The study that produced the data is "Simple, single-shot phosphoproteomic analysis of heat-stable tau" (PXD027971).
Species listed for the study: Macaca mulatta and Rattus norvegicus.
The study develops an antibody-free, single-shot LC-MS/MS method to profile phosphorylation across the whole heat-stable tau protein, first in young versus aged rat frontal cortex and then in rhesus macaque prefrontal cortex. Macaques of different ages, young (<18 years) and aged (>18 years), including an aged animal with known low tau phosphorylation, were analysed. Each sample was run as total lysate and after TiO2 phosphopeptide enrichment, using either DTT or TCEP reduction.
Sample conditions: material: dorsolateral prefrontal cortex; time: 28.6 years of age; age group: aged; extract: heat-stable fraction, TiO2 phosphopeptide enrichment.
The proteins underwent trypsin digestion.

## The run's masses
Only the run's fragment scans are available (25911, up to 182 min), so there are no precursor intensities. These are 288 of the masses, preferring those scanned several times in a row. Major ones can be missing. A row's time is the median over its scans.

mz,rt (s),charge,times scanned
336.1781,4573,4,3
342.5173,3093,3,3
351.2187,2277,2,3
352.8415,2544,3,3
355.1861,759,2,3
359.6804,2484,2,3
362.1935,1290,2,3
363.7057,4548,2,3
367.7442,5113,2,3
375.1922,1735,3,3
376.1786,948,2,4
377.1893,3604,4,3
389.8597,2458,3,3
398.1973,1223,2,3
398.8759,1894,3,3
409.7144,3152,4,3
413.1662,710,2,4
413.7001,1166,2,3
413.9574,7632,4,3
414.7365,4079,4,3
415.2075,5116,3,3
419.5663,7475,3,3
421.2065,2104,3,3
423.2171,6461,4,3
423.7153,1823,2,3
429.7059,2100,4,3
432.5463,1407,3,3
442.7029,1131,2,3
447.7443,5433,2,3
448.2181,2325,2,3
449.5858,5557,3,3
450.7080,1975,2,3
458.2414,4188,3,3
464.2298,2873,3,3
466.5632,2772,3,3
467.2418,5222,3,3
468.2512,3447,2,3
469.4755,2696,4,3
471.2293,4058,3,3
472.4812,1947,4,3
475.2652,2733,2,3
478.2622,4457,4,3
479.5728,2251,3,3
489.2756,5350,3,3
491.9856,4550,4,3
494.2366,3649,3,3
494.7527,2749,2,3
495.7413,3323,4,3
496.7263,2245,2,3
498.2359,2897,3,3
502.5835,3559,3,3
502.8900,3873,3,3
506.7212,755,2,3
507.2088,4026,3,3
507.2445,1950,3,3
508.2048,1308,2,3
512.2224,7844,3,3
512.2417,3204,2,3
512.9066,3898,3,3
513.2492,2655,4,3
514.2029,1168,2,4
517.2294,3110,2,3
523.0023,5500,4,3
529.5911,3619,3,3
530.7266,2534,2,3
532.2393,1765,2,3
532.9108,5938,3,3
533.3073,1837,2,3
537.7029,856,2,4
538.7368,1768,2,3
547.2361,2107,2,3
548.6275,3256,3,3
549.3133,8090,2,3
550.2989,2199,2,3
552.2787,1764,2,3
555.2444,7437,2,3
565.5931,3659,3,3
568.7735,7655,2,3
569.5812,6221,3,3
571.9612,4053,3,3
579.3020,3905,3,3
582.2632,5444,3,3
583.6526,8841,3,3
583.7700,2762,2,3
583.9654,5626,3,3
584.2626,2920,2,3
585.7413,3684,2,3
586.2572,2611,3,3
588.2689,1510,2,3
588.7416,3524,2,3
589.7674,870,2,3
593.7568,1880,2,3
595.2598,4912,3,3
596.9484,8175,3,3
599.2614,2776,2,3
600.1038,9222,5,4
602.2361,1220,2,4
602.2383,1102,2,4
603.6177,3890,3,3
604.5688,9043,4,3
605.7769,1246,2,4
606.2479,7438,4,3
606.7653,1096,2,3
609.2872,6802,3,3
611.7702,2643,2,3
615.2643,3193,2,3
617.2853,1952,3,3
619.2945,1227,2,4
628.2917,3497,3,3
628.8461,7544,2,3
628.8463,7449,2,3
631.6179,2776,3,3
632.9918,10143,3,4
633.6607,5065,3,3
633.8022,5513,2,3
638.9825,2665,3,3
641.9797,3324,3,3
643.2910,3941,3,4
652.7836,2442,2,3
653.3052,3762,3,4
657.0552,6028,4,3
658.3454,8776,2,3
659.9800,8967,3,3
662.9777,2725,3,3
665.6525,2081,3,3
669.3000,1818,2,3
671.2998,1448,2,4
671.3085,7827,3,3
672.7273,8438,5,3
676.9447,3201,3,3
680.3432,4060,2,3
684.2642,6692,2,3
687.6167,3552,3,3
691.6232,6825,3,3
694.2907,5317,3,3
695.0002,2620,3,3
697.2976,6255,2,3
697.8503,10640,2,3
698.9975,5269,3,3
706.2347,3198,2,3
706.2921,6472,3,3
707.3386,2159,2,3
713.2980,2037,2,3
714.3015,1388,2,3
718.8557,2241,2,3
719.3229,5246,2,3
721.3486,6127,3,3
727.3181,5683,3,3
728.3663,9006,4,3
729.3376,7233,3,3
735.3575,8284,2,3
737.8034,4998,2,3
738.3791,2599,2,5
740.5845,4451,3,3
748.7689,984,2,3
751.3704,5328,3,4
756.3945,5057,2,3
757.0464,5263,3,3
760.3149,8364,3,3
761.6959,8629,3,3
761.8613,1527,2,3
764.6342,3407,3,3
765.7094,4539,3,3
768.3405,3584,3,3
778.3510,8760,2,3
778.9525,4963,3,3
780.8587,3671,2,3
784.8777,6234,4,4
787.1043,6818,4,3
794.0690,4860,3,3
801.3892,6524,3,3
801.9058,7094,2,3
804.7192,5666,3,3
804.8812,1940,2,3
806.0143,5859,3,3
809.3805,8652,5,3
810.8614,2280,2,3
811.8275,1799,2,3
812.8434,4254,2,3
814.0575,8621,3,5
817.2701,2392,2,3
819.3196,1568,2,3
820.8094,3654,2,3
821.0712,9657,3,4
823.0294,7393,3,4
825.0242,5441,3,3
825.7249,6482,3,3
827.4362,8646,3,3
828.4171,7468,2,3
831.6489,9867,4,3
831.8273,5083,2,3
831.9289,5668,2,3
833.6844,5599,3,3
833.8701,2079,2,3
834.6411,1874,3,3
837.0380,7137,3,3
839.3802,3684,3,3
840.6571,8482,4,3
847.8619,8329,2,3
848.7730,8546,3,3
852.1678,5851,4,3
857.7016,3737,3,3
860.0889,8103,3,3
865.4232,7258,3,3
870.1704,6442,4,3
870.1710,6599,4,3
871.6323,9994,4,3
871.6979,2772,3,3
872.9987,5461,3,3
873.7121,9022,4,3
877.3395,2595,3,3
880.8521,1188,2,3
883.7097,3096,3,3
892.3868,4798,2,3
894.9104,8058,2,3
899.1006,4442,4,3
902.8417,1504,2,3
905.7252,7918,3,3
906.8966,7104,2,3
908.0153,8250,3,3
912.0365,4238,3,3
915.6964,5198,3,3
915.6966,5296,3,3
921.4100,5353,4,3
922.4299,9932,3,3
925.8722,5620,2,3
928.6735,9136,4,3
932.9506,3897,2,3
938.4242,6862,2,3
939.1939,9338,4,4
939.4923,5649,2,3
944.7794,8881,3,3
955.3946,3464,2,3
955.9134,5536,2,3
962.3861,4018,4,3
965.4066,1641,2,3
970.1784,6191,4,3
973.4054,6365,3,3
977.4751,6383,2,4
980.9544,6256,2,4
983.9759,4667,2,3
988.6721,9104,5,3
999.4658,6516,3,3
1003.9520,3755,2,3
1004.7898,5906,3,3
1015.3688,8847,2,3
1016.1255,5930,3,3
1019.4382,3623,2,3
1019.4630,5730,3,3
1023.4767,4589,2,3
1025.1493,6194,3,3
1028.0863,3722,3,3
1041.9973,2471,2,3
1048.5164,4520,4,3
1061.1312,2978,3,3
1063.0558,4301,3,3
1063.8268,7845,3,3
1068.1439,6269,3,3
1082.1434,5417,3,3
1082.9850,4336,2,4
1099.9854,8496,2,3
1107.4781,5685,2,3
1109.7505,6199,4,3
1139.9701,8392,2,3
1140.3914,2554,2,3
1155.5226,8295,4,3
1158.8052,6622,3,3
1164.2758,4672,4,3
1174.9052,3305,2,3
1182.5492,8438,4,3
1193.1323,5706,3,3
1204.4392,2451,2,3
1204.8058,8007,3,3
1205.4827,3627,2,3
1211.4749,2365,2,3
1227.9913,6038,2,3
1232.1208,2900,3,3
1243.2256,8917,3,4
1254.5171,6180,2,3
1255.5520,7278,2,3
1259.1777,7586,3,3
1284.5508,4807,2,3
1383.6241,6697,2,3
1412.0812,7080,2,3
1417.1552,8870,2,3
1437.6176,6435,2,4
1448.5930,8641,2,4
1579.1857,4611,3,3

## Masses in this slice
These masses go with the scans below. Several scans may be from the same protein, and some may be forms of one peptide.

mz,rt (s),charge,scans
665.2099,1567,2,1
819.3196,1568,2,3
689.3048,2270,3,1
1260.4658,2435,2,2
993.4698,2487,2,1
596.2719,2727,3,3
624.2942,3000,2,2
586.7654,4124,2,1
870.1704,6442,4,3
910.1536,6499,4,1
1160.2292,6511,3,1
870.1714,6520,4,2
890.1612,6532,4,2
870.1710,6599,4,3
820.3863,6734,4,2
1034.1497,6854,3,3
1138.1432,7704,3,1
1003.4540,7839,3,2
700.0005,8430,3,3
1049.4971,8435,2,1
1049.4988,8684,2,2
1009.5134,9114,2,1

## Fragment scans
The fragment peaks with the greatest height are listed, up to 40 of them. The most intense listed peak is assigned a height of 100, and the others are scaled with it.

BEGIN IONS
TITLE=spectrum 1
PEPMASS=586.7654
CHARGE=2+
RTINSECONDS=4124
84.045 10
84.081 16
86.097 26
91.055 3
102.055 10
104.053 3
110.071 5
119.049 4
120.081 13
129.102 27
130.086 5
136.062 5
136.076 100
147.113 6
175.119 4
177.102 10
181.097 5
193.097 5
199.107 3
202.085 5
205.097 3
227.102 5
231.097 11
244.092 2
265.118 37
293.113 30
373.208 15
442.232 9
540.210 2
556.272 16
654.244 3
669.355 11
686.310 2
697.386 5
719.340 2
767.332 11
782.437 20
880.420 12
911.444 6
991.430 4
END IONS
Ranking: unassigned

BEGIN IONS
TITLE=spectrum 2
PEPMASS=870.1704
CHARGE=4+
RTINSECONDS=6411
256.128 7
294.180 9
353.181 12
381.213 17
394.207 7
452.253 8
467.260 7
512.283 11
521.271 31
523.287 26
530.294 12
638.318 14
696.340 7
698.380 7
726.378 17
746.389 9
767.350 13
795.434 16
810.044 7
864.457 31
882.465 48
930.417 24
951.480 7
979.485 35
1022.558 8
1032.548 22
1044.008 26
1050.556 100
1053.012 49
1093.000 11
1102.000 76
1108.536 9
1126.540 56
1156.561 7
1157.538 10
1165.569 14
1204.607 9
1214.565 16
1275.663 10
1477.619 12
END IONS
Ranking:
- AKTQTPPASPAPQPTEERLPSS(+79.97)PVYEDAASFK | moderate, 75%
- AKTQTPPASPAPQPTEERLPS(+79.97)SPVYEDAASFK | very weak, 15%
Too few site-determining ions to place the modification firmly.
Source protein: Src substrate cortactin (CTTN, A0A1D5RDP4)
Marked peaks, assuming the first:
256.128,int(PAS)
294.180,y2
353.181,int(PPAS)
381.213,y3
394.207,int(PAPQ)
452.253,y4
512.283,b5-H2O
521.271,int(PPASPA)
523.287,y5
530.294,b5
638.318,y6
726.378,int(PTEERL)
767.350,y7
795.434,b8
810.044,y21^3
864.457,b9-H2O
882.465,b9
930.417,y8
1022.558,a11
1032.548,b11-H2O
1050.556,b11
1053.012,y19-H3PO4^2
1093.000,y19-H2O^2
1102.000,y19^2
1108.536,y10-H2O
1126.540,y10
1165.569,y21-H3PO4^2
1214.565,y21^2
1275.663,b13
1477.619,y13

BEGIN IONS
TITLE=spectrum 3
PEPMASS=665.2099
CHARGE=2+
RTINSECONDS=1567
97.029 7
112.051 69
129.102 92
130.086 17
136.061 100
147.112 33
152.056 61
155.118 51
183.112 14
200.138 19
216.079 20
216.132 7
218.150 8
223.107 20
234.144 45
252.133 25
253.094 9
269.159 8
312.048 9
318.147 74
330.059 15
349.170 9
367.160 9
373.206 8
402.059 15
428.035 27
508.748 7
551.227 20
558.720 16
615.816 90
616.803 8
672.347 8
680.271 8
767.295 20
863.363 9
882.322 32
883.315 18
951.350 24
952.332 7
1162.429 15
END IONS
Ranking:
- S(+79.97)LS(+79.97)DSESDDSK | very strong, 99%
Source protein: Chromobox 3 (CBX3, H9FPI2)
Marked peaks:
129.102,y1-H2O
130.086,y1-NH3
147.112,y1
183.112,b2-H3PO4
216.132,y2-H2O
234.144,y2
253.094,a2
349.170,y3
551.227,y5
680.271,y6
767.295,y7
882.322,y8
951.350,y9-H3PO4

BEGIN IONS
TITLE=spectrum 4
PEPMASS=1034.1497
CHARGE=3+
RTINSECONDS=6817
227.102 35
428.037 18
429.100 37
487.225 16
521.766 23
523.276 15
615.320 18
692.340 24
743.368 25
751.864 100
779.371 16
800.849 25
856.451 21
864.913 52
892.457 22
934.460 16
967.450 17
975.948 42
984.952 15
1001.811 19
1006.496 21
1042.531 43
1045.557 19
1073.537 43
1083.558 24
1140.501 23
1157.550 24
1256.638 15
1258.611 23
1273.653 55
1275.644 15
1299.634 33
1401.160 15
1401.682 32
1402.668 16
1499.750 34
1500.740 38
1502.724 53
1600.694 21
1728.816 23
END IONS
Ranking:
- LC(+57.02)EEEAVIADKNNIENLM(+15.99)S(+79.97)TLKQWR | very weak, 25%
- LC(+57.02)EEEAVIADKNNIENLM(+15.99)ST(+79.97)LKQWR | very weak, 15%
Too few site-determining ions to place the modification firmly.
Source protein: Dystonin (Dst, A0A8I5ZQD4, Rattus norvegicus), if the peptide is right
Marked peaks, assuming the first:
864.913,b15^2
1258.611,b11
1728.816,b15

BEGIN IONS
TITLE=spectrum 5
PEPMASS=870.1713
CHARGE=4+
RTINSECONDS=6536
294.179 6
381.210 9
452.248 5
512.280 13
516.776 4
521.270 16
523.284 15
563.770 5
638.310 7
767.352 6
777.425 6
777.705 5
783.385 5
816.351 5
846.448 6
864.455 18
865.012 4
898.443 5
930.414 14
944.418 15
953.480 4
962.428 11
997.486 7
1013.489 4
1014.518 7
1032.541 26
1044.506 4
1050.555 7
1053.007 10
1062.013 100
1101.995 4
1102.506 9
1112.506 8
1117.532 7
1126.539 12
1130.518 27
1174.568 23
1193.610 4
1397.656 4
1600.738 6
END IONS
Ranking:
- AKTQT(+79.97)PPASPAPQPTEERLPSSPVYEDAASFK | moderate, 80%
- AKT(+79.97)QTPPASPAPQPTEERLPSSPVYEDAASFK | very weak, 15%
Too few site-determining ions to place the modification firmly.
Source protein: Src substrate cortactin (CTTN, A0A1D5RDP4)
Marked peaks, assuming the first:
294.179,y2
381.210,y3
452.248,y4
512.280,b5-H3PO4
516.776,b11-H3PO4^2
521.270,int(PPASPA)
523.284,y5
563.770,y10^2
638.310,y6
767.352,y7
777.425,b8-H3PO4
783.385,y21^3
864.455,b9-H3PO4
898.443,y16^2
930.414,y8
944.418,b9-H2O
962.428,b9
1013.489,y18^2
1032.541,b11-H3PO4
1053.007,y19-H2O^2
1062.013,y19^2
1112.506,b11-H2O
1117.532,y20-NH3^2
1126.539,y10
1130.518,b11
1174.568,y21^2
1397.656,y13

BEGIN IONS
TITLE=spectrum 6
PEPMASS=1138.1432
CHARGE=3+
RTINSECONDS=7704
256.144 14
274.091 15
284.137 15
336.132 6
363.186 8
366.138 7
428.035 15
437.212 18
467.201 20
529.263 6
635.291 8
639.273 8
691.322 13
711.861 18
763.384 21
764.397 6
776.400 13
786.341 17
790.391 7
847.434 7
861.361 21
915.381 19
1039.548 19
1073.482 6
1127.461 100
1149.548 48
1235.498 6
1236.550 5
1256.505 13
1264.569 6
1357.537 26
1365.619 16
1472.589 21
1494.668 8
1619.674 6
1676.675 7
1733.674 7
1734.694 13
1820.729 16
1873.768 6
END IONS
Ranking:
- ASAGHAVS(+79.97)IAQDDAGADDWETDPDFVNDVSEK | weak, 45%
- AS(+79.97)AGHAVSIAQDDAGADDWETDPDFVNDVSEK | weak, 45%
Too few site-determining ions to place the modification firmly.
Source protein: Src substrate cortactin (CTTN, A0A1D5RDP4)
Marked peaks, assuming the first:
363.186,y3
691.322,y6
776.400,b9-H3PO4
790.391,y7
847.434,b10-H3PO4
1073.482,b11
1149.548,y10
1264.569,y11
1357.537,b14-NH3
1365.619,y12
1494.668,y13

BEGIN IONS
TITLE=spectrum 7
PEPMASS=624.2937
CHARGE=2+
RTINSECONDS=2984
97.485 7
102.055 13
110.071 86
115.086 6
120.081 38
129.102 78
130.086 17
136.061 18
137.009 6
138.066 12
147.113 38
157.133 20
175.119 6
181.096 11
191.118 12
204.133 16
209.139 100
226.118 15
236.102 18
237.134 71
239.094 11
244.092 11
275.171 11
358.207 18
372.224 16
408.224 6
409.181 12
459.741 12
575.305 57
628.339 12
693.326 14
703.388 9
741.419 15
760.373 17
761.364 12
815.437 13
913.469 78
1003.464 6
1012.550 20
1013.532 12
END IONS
Ranking:
- HVGDLGNVT(+79.97)AGK | very strong, 99%
Source protein: Superoxide dismutase [Cu-Zn] (SOD1, Q8HXQ0)
Marked peaks:
110.071,immonium H
129.102,y1-H2O
130.086,y1-NH3
147.113,y1
204.133,y2
209.139,a2
237.134,b2
275.171,y3
358.207,y4-H3PO4
409.181,b4
575.305,prec-H3PO4^2
628.339,y7-H3PO4
693.326,b7
741.419,y8-H3PO4
913.469,y10-H3PO4

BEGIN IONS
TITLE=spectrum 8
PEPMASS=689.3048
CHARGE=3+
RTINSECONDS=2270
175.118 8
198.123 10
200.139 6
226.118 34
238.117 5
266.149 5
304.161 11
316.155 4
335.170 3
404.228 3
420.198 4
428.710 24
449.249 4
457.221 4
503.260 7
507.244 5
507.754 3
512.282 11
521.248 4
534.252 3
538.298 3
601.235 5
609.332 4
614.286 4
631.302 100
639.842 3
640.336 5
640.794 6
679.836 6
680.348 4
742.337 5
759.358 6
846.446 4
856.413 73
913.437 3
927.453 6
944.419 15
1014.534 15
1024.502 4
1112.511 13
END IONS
Ranking:
- AKTQT(+79.97)PPAS(+79.97)PAPQPTEER | strong, 85%
- AKT(+79.97)QTPPAS(+79.97)PAPQPTEER | very weak, 10%
Too few site-determining ions to place the modification firmly.
Source protein: Src substrate cortactin (CTTN, A0A1D5RDP4)
Marked peaks, assuming the first:
175.118,y1
198.123,int(PQ-CO)
200.139,b2
226.118,int(PQ)
266.149,int(PPA)
304.161,y2
316.155,y5^2
420.198,y7-NH3^2
428.710,y7^2
512.282,b5-H3PO4
534.252,y4
601.235,int(PPAS(+79.97)PA)
609.332,b6-H3PO4
631.302,y5
679.836,y13-H3PO4^2
742.337,y6-NH3
759.358,y6
856.413,y7
927.453,y8
944.419,b9-H3PO4
1024.502,y9
1112.511,b11-H3PO4

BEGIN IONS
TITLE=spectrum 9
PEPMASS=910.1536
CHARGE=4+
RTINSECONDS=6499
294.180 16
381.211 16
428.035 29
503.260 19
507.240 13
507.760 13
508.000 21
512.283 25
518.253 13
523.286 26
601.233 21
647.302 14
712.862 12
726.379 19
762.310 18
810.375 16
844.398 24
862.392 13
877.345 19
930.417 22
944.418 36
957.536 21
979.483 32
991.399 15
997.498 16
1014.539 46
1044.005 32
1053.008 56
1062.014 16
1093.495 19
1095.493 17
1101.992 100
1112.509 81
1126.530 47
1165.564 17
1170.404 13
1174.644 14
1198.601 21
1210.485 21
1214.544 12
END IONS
Ranking:
- AKTQT(+79.97)PPAS(+79.97)PAPQPTEERLPSS(+79.97)PVYEDAASFK | moderate, 65%
- AKTQT(+79.97)PPAS(+79.97)PAPQPTEERLPS(+79.97)SPVYEDAASFK | very weak, 15%
- AKT(+79.97)QTPPAS(+79.97)PAPQPTEERLPSS(+79.97)PVYEDAASFK | very weak, 5%
Too few site-determining ions to place the modification firmly.
Source protein: Src substrate cortactin (CTTN, A0A1D5RDP4)
Marked peaks, assuming the first:
294.180,y2
381.211,y3
512.283,b5-H3PO4
523.286,y5
601.233,int(PPAS(+79.97)PA)
726.379,int(PTEERL)
930.417,y8
944.418,b9-H3PO4
1053.008,y19-H3PO4^2
1093.495,y19-NH3^2
1101.992,y19^2
1112.509,b11-H3PO4
1126.530,y10
1165.564,y21-H3PO4^2
1210.485,b11
1214.544,y21^2

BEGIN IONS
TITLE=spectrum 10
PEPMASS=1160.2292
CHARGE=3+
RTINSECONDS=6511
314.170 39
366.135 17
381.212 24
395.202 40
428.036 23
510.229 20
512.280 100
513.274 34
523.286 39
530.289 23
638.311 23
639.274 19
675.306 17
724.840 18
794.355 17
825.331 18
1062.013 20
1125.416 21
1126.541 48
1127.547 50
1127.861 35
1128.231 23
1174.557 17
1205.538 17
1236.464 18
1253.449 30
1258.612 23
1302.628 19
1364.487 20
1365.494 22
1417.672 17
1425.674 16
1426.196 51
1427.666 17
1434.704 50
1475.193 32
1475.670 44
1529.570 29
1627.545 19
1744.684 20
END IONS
Ranking:
- AKTQTPPAS(+79.97)PAPQPTEERLPSSPVYEDAASFK picked at isotope +1 | moderate, 70%
- AKTQT(+79.97)PPASPAPQPTEERLPSSPVYEDAASFK picked at isotope +1 | very weak, 15%
Too few site-determining ions to place the modification firmly.
Source protein: Src substrate cortactin (CTTN, A0A1D5RDP4)
Marked peaks, assuming the first:
314.170,b6^2
381.212,y3
512.280,b5-H2O
523.286,y5
530.289,b5
638.311,y6
1062.013,y19^2
1126.541,y10
1127.547,y10 M+1
1174.557,y21^2
1258.612,y23^2
1425.674,y27-H3PO4^2

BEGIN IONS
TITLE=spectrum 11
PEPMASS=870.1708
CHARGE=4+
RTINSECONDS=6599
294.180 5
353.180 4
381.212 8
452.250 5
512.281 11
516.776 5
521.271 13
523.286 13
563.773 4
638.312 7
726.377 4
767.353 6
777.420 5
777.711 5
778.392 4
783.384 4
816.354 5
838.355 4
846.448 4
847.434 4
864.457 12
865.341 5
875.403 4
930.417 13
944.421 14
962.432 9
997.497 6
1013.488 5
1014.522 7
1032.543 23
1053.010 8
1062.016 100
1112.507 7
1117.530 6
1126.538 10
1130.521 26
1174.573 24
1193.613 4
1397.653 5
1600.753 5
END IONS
Ranking:
- AKTQT(+79.97)PPASPAPQPTEERLPSSPVYEDAASFK | moderate, 75%
- AKT(+79.97)QTPPASPAPQPTEERLPSSPVYEDAASFK | very weak, 15%
Too few site-determining ions to place the modification firmly.
Source protein: Src substrate cortactin (CTTN, A0A1D5RDP4)
Marked peaks, assuming the first:
294.180,y2
353.180,int(PPAS)
381.212,y3
452.250,y4
512.281,b5-H3PO4
516.776,b11-H3PO4^2
521.271,int(PPASPA)
523.286,y5
563.773,y10^2
638.312,y6
726.377,int(PTEERL)
767.353,y7
777.420,b8-H3PO4
783.384,y21^3
864.457,b9-H3PO4
875.403,b8
930.417,y8
944.421,b9-H2O
962.432,b9
1013.488,y18^2
1032.543,b11-H3PO4
1053.010,y19-H2O^2
1062.016,y19^2
1112.507,b11-H2O
1117.530,y20-NH3^2
1126.538,y10
1130.521,b11
1174.573,y21^2
1397.653,y13

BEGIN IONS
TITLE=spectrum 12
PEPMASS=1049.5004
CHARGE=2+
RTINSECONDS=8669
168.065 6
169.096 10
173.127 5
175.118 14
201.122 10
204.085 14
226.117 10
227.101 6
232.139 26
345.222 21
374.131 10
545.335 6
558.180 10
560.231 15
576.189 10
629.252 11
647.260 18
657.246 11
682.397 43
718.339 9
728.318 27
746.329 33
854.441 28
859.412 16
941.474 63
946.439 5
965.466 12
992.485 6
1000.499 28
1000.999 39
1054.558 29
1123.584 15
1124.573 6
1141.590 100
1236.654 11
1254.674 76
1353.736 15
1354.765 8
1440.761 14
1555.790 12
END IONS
Ranking:
- VS(+79.97)FEDSVISLSGDHSIIGR | very strong, 99%
Source protein: Superoxide dismutase [Cu-Zn] (SOD1, Q8HXQ0)
Marked peaks:
169.096,b2-H3PO4
173.127,int(IS-CO)
175.118,y1
201.122,int(IS)
232.139,y2
345.222,y3
545.335,y5
560.231,b5-H3PO4
647.260,b6-H3PO4
682.397,y6
746.329,b7-H3PO4
854.441,y8
859.412,b8-H3PO4
941.474,y9
946.439,b9-H3PO4
1000.499,prec-H3PO4^2
1000.999,prec-H3PO4^2 M+1
1054.558,y10
1123.584,y11-H2O
1124.573,y11-NH3
1141.590,y11
1236.654,y12-H2O
1254.674,y12
1353.736,y13
1440.761,y14
1555.790,y15

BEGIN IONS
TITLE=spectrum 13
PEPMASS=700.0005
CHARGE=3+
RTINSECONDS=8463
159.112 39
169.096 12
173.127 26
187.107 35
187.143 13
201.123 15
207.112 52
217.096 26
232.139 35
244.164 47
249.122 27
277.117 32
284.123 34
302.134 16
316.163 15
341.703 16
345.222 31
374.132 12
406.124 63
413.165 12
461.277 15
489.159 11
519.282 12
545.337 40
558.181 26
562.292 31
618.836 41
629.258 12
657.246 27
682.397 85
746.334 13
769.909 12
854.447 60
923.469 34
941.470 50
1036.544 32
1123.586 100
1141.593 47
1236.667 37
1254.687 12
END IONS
The same neutral mass as scan 12, in a different charge state, but 3 min earlier. A modification may sit on another residue here, which would move the fragments between the two sites. The peaks in common include that scan's y2, y3, y5, y6 and y8.
Ranking:
- VSFEDSVISLS(+79.97)GDHSIIGR | weak, 60%
- VSFEDSVIS(+79.97)LSGDHSIIGR | very weak, 35%
Too few site-determining ions to place the modification firmly.
Source protein: Superoxide dismutase [Cu-Zn] (SOD1, Q8HXQ0)
Marked peaks, assuming the first:
159.112,a2
169.096,b2-H2O
173.127,int(IS-CO)
187.107,b2
201.123,int(IS)
232.139,y2
249.122,int(FE-CO)
277.117,int(FE)
284.123,int(DSV-H2O)
302.134,int(DSV)
316.163,b3-H2O
341.703,y6^2
345.222,y3
545.337,y5
562.292,y11-H3PO4^2
618.836,y12-H3PO4^2
682.397,y6
746.334,b7-H2O
854.447,y8
923.469,y9-H3PO4
1036.544,y10-H3PO4
1123.586,y11-H3PO4
1236.667,y12-H3PO4

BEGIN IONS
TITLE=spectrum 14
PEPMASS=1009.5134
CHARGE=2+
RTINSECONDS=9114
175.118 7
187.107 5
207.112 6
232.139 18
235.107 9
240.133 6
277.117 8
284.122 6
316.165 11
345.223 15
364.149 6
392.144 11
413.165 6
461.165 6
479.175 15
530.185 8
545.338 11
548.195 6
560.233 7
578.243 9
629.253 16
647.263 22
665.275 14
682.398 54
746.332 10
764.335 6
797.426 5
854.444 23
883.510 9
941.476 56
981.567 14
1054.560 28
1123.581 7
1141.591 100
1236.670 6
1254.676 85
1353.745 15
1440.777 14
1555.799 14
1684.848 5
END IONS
Compared with scan 12, this peptide measures about 79.97 Da lighter. Shared peaks include that scan's y8, y9, y10, y11, y12, y13, y14 and y15.
Ranking:
- VSFEDSVISLSGDHSIIGR | very strong, 99%
Source protein: Superoxide dismutase [Cu-Zn] (SOD1, Q8HXQ0)
Marked peaks:
175.118,y1
187.107,b2
207.112,int(SF-CO)
232.139,y2
235.107,int(SF)
277.117,int(FE)
316.165,b3-H2O
345.223,y3
364.149,int(SFE)
392.144,int(FED)
479.175,int(SFED)
545.338,y5
560.233,b5-H2O
578.243,b5
647.263,b6-H2O
665.275,b6
682.398,y6
746.332,b7-H2O
797.426,y7
854.444,y8
941.476,y9
1054.560,y10
1123.581,y11-H2O
1141.591,y11
1236.670,y12-H2O
1254.676,y12
1353.745,y13
1440.777,y14
1555.799,y15
1684.848,y16

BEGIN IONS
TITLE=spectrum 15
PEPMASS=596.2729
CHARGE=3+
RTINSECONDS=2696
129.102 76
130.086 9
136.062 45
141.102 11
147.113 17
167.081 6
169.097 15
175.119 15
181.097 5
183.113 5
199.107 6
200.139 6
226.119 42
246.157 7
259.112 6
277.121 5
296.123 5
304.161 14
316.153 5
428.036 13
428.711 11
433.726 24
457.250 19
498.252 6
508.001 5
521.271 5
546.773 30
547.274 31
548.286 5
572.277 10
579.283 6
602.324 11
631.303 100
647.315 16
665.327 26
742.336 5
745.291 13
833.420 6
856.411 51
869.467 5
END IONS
Ranking:
- TQTPPAS(+79.97)PAPQPTEER | very weak, 35%
- TQT(+79.97)PPASPAPQPTEER | very weak, 30%
- T(+79.97)QTPPASPAPQPTEER | very weak, 25%
Too few site-determining ions to place the modification firmly.
Source protein: Src substrate cortactin (CTTN, A0A1D5RDP4)
Marked peaks, assuming the first:
141.102,int(PA-CO)
169.097,int(PA)
175.119,y1
181.097,int(TP-H2O)
199.107,int(TP)
226.119,int(PQ)
259.112,y4-NH3^2
304.161,y2
316.153,y5^2
428.711,y7^2
547.274,y10-H3PO4^2
579.283,b6-NH3
631.303,y5
665.327,b7-H3PO4
742.336,y6-NH3
745.291,b7-H2O
833.420,b9-H3PO4
856.411,y7

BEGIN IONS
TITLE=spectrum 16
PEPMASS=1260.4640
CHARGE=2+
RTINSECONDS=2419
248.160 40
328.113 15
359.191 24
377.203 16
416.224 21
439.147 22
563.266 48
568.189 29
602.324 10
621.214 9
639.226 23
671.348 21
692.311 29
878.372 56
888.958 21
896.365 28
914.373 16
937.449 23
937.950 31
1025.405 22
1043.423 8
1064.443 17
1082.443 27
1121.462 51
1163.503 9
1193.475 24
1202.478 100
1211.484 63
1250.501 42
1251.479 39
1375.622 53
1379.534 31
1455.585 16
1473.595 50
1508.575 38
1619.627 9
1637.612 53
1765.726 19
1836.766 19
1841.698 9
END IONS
Ranking:
- EES(+79.97)EEAKEEEEGGEGEEGEETK | very strong, 99%
Source protein: Neurofilament light polypeptide (NEFL, F7ED68)
Marked peaks:
248.160,y2
328.113,b3-H3PO4
359.191,y3-H2O
377.203,y3
563.266,y5
692.311,y6
878.372,y8
914.373,b8-H3PO4
1043.423,b9-H3PO4
1064.443,y10
1082.443,y20-H3PO4^2
1121.462,y11
1211.484,prec-H3PO4^2
1250.501,y12
1251.479,prec-H2O^2
1379.534,y13
1508.575,y14
1619.627,y15-H2O
1637.612,y15
1765.726,y16
1836.766,y17

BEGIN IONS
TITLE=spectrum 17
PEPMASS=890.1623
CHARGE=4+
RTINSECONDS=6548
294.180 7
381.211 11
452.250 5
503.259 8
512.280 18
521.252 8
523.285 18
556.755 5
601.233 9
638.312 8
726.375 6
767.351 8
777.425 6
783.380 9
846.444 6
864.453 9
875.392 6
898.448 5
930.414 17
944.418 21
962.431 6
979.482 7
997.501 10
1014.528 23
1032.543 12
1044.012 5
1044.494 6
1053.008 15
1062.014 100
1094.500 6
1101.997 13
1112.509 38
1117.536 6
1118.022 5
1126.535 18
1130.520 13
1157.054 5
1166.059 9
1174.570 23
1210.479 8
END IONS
Ranking:
- AKTQT(+79.97)PPASPAPQPTEERLPSS(+79.97)PVYEDAASFK | weak, 55%
- AKTQT(+79.97)PPASPAPQPTEERLPS(+79.97)SPVYEDAASFK | very weak, 10%
- AKT(+79.97)QTPPASPAPQPTEERLPSS(+79.97)PVYEDAASFK | very weak, 10%
Too few site-determining ions to place the modification firmly.
Source protein: Src substrate cortactin (CTTN, A0A1D5RDP4), if the peptide is right
Marked peaks, assuming the first:
294.180,y2
381.211,y3
452.250,y4
512.280,b5-H3PO4
523.285,y5
556.755,b11-H2O^2
638.312,y6
726.375,int(PTEERL)
767.351,y7
777.425,b8-H3PO4
864.453,b9-H3PO4
875.392,b8
930.414,y8
944.418,b9-H2O
962.431,b9
1032.543,b11-H3PO4
1053.008,y19-H3PO4^2
1101.997,y19^2
1112.509,b11-H2O
1126.535,y10
1130.520,b11

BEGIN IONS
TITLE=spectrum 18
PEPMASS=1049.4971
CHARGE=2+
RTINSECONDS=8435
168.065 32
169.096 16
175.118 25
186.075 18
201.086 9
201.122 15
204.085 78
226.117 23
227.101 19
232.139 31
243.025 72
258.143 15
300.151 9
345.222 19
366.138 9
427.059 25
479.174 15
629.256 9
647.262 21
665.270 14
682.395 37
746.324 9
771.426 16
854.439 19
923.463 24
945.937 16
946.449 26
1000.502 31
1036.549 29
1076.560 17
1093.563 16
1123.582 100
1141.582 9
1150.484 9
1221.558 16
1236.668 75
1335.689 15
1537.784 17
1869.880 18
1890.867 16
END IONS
Same precursor as scan 12, but 4 min earlier. A modification may sit on another residue here, which would move the fragments between the two sites. Recurring here: that scan's y1, y2, y3, y6 and y8.
Ranking:
- VSFEDSVISLS(+79.97)GDHSIIGR | very strong, 99%
Source protein: Superoxide dismutase [Cu-Zn] (SOD1, Q8HXQ0)
Marked peaks:
169.096,b2-H2O
175.118,y1
201.122,int(IS)
232.139,y2
345.222,y3
479.174,int(SFED)
647.262,b6-H2O
665.270,b6
682.395,y6
746.324,b7-H2O
854.439,y8
923.463,y9-H3PO4
946.449,b9-H2O
1000.502,prec-H3PO4^2
1036.549,y10-H3PO4
1123.582,y11-H3PO4
1221.558,y11
1236.668,y12-H3PO4
1537.784,y15-H3PO4

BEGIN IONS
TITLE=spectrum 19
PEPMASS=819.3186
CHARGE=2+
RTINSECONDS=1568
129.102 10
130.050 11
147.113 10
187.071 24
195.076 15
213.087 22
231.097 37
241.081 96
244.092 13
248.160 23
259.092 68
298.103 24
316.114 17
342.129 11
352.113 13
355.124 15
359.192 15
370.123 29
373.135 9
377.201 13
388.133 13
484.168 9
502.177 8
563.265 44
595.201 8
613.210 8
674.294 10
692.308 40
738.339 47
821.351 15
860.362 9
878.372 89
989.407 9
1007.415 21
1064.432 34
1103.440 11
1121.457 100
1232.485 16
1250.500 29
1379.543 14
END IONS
Against scan 16, the neutral mass is about 882.29 Da lighter. The peaks in common include scan 16's y3, y5, y6, y8, y10, y11, y12 and y13.
Ranking:
- EEEEGGEGEEGEETK | very strong, 99%
Source protein: Neurofilament light polypeptide (NEFL, F7ED68)
Marked peaks:
129.102,y1-H2O
147.113,y1
187.071,int(EG)
231.097,a2
241.081,b2-H2O
244.092,int(EGG)
248.160,y2
259.092,b2
298.103,int(EEG-H2O)
316.114,int(EEG)
359.192,y3-H2O
370.123,b3-H2O
373.135,int(EEGG)
377.201,y3
388.133,b3
563.265,y5
613.210,b6-H2O
674.294,y6-H2O
692.308,y6
821.351,y7
860.362,y8-H2O
878.372,y8
989.407,y9-H2O
1007.415,y9
1064.432,y10
1103.440,y11-H2O
1121.457,y11
1232.485,y12-H2O
1250.500,y12
1379.543,y13

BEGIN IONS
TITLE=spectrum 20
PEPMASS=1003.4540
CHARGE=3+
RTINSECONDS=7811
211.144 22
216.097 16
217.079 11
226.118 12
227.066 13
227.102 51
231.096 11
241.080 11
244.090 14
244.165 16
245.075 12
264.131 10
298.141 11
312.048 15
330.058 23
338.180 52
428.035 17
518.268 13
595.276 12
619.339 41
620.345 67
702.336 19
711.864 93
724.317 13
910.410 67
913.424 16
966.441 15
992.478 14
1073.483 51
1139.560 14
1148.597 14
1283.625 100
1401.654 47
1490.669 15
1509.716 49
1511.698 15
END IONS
Ranking:
- AELS(+79.97)YRGPVSETEPEPLYSVEAADYR | moderate, 65%
- AELSYRGPVS(+79.97)ETEPEPLYSVEAADYR | very weak, 20%
Too few site-determining ions to place the modification firmly.
Source protein: Src substrate cortactin (CTTN, A0A1D5RDP4)
Marked peaks, assuming the first:
211.144,int(PL)
217.079,int(SE)
227.102,y3^2
231.096,int(ET)
298.141,y5^2
338.180,y2
595.276,y5
702.336,b6-H3PO4
724.317,y6
910.410,y8
1073.483,y9
1283.625,y11
1401.654,b13-H3PO4
1509.716,y13

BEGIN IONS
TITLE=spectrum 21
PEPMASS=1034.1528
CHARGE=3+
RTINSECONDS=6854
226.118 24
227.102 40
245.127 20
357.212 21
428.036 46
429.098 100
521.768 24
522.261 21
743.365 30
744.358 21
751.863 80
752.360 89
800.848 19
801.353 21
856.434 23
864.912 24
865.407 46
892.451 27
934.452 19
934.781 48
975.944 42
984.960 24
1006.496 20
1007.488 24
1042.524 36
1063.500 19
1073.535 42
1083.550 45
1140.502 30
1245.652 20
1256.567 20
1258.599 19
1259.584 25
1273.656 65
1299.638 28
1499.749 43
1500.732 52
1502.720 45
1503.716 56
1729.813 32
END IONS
Ranking:
- LC(+57.02)EEEAVIADKNNIENLM(+15.99)S(+79.97)TLKQWR | very weak, 30%
- C(+57.02)AAPRPPS(+79.97)SSPEQRTGQPSALGDTSVNGPV | very weak, 15%
- LC(+57.02)EEEAVIADKNNIENLM(+15.99)ST(+79.97)LKQWR | very weak, 15%
Source protein: Dystonin (Dst, A0A8I5ZQD4, Rattus norvegicus), if the peptide is right
Marked peaks, assuming the first:
245.127,y3^2
357.212,y5-NH3^2
864.912,b15^2
865.407,b15^2 M+1
1258.599,b11

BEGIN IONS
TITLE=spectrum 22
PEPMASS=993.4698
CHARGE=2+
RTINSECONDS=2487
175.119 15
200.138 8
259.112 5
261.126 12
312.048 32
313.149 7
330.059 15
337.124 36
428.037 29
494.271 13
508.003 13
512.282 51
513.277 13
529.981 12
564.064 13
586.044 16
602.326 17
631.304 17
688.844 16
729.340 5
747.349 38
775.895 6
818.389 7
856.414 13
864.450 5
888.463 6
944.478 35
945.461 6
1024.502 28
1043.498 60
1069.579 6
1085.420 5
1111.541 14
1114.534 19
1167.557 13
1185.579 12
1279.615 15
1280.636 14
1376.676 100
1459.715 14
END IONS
Relative to scan 8, this peptide measures about 79.97 Da lighter. Shared peaks include scan 8's b2, y1, y5, y7 and y9.
Ranking:
- AKTQT(+79.97)PPASPAPQPTEER | strong, 90%
- AKT(+79.97)QTPPASPAPQPTEER | very weak, 10%
Too few site-determining ions to place the modification firmly.
Source protein: Src substrate cortactin (CTTN, A0A1D5RDP4)
Marked peaks, assuming the first:
175.119,y1
200.138,b2
512.282,b5-H3PO4
631.304,y5
688.844,y13^2
856.414,y7
864.450,b9-H3PO4
944.478,prec-H3PO4^2
1024.502,y9
1111.541,y10
1279.615,y12
1376.676,y13
1459.715,y14-H3PO4

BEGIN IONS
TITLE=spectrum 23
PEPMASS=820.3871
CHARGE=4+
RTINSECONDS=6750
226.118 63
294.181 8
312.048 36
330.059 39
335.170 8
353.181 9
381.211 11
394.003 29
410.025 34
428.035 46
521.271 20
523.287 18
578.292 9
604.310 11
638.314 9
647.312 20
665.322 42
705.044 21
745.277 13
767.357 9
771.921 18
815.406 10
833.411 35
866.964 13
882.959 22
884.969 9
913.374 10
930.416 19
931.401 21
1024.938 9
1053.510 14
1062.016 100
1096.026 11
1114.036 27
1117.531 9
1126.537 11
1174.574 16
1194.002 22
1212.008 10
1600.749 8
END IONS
Ranking:
- TQT(+79.97)PPASPAPQPTEERLPSSPVYEDAASFK | weak, 55%
- T(+79.97)QTPPASPAPQPTEERLPSSPVYEDAASFK | very weak, 15%
- TQTPPAS(+79.97)PAPQPTEERLPSSPVYEDAASFK | very weak, 15%
Too few site-determining ions to place the modification firmly.
Source protein: Src substrate cortactin (CTTN, A0A1D5RDP4)
Marked peaks, assuming the first:
226.118,int(PQ)
294.181,y2
353.181,int(PPAS)
381.211,y3
521.271,int(PPASPA)
523.287,y5
578.292,b6-H3PO4
638.314,y6
665.322,b7-H3PO4
767.357,y7
833.411,b9-H3PO4
913.374,b9-H2O
930.416,y8
1053.510,y19-NH3^2
1062.016,y19^2
1117.531,y20-NH3^2
1126.537,y10
1174.574,y21^2

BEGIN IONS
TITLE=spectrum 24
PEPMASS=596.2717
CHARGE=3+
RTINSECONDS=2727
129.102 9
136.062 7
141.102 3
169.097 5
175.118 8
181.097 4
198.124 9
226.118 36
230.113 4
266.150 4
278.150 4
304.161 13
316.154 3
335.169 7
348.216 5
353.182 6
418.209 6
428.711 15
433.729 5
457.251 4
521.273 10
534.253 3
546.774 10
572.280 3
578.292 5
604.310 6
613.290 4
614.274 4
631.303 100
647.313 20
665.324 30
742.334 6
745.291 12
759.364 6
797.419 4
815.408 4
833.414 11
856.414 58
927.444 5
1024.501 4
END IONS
Compared with scan 22, the neutral mass is about 199.13 Da lighter. Shared peaks include scan 22's y1, y5, y7 and y9.
Ranking:
- TQT(+79.97)PPASPAPQPTEER | strong, 95%
Source protein: Src substrate cortactin (CTTN, A0A1D5RDP4)
Marked peaks:
141.102,int(PA-CO)
169.097,int(PA)
175.118,y1
198.124,int(PQ-CO)
226.118,int(PQ)
230.113,b2
266.150,int(PPA)
304.161,y2
316.154,y5^2
353.182,int(PPAS)
428.711,y7^2
521.273,int(PPASPA)
534.253,y4
578.292,b6-H3PO4
613.290,y5-H2O
614.274,y5-NH3
631.303,y5
665.324,b7-H3PO4
742.334,y6-NH3
745.291,b7-H2O
759.364,y6
833.414,b9-H3PO4
856.414,y7
927.444,y8
1024.501,y9

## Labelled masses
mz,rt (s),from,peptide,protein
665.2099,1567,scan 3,S(+79.97)LS(+79.97)DSESDDSK,CBX3
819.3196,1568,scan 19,EEEEGGEGEEGEETK,NEFL
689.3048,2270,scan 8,AKTQT(+79.97)PPAS(+79.97)PAPQPTEER (site uncertain),CTTN
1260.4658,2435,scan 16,EES(+79.97)EEAKEEEEGGEGEEGEETK,NEFL
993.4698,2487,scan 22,AKTQT(+79.97)PPASPAPQPTEER (site uncertain),CTTN
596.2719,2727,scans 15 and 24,TQT(+79.97)PPASPAPQPTEER,CTTN
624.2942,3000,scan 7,HVGDLGNVT(+79.97)AGK,SOD1
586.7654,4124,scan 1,no label,-
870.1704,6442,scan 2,AKTQTPPASPAPQPTEERLPSS(+79.97)PVYEDAASFK (site uncertain),CTTN
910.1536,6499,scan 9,AKTQT(+79.97)PPAS(+79.97)PAPQPTEERLPSS(+79.97)PVYEDAASFK (site uncertain),CTTN
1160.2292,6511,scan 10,AKTQTPPAS(+79.97)PAPQPTEERLPSSPVYEDAASFK picked at isotope +1 (site uncertain),CTTN
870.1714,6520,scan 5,AKTQT(+79.97)PPASPAPQPTEERLPSSPVYEDAASFK (site uncertain),CTTN
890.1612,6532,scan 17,AKTQT(+79.97)PPASPAPQPTEERLPSS(+79.97)PVYEDAASFK (uncertain),"CTTN, if the peptide is right"
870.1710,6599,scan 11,AKTQT(+79.97)PPASPAPQPTEERLPSSPVYEDAASFK (site uncertain),CTTN
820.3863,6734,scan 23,TQT(+79.97)PPASPAPQPTEERLPSSPVYEDAASFK (site uncertain),CTTN
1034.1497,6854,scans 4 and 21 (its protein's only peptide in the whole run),LC(+57.02)EEEAVIADKNNIENLM(+15.99)S(+79.97)TLKQWR (only a guess),"Dst, if the peptide is right (rests on one peptide)"
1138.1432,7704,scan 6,ASAGHAVS(+79.97)IAQDDAGADDWETDPDFVNDVSEK (site uncertain),CTTN
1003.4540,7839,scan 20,AELS(+79.97)YRGPVSETEPEPLYSVEAADYR (site uncertain),CTTN
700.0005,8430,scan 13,VSFEDSVISLS(+79.97)GDHSIIGR (site uncertain),SOD1
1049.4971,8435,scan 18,VSFEDSVISLS(+79.97)GDHSIIGR,SOD1
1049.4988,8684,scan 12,VS(+79.97)FEDSVISLSGDHSIIGR,SOD1
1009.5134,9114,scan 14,VSFEDSVISLSGDHSIIGR,SOD1

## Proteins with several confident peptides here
- Scans 2, 5, 6, 8, 9, 10, 11, 15, 20, 22, 23 and 24: 6 peptides of Src substrate cortactin (CTTN, A0A1D5RDP4). These scans cover residues 4-35 and 413-470 of its 566 residues. Scan 17 may belong here too.
- Scans 7, 12, 13, 14 and 18: 2 peptides of Superoxide dismutase [Cu-Zn] (SOD1, Q8HXQ0). These scans cover residues 81-92 and 98-116 of its 154 residues.
- Scans 16 and 19: 2 peptides of Neurofilament light polypeptide (NEFL, F7ED68). These scans cover residues 500-521 of its 543 residues.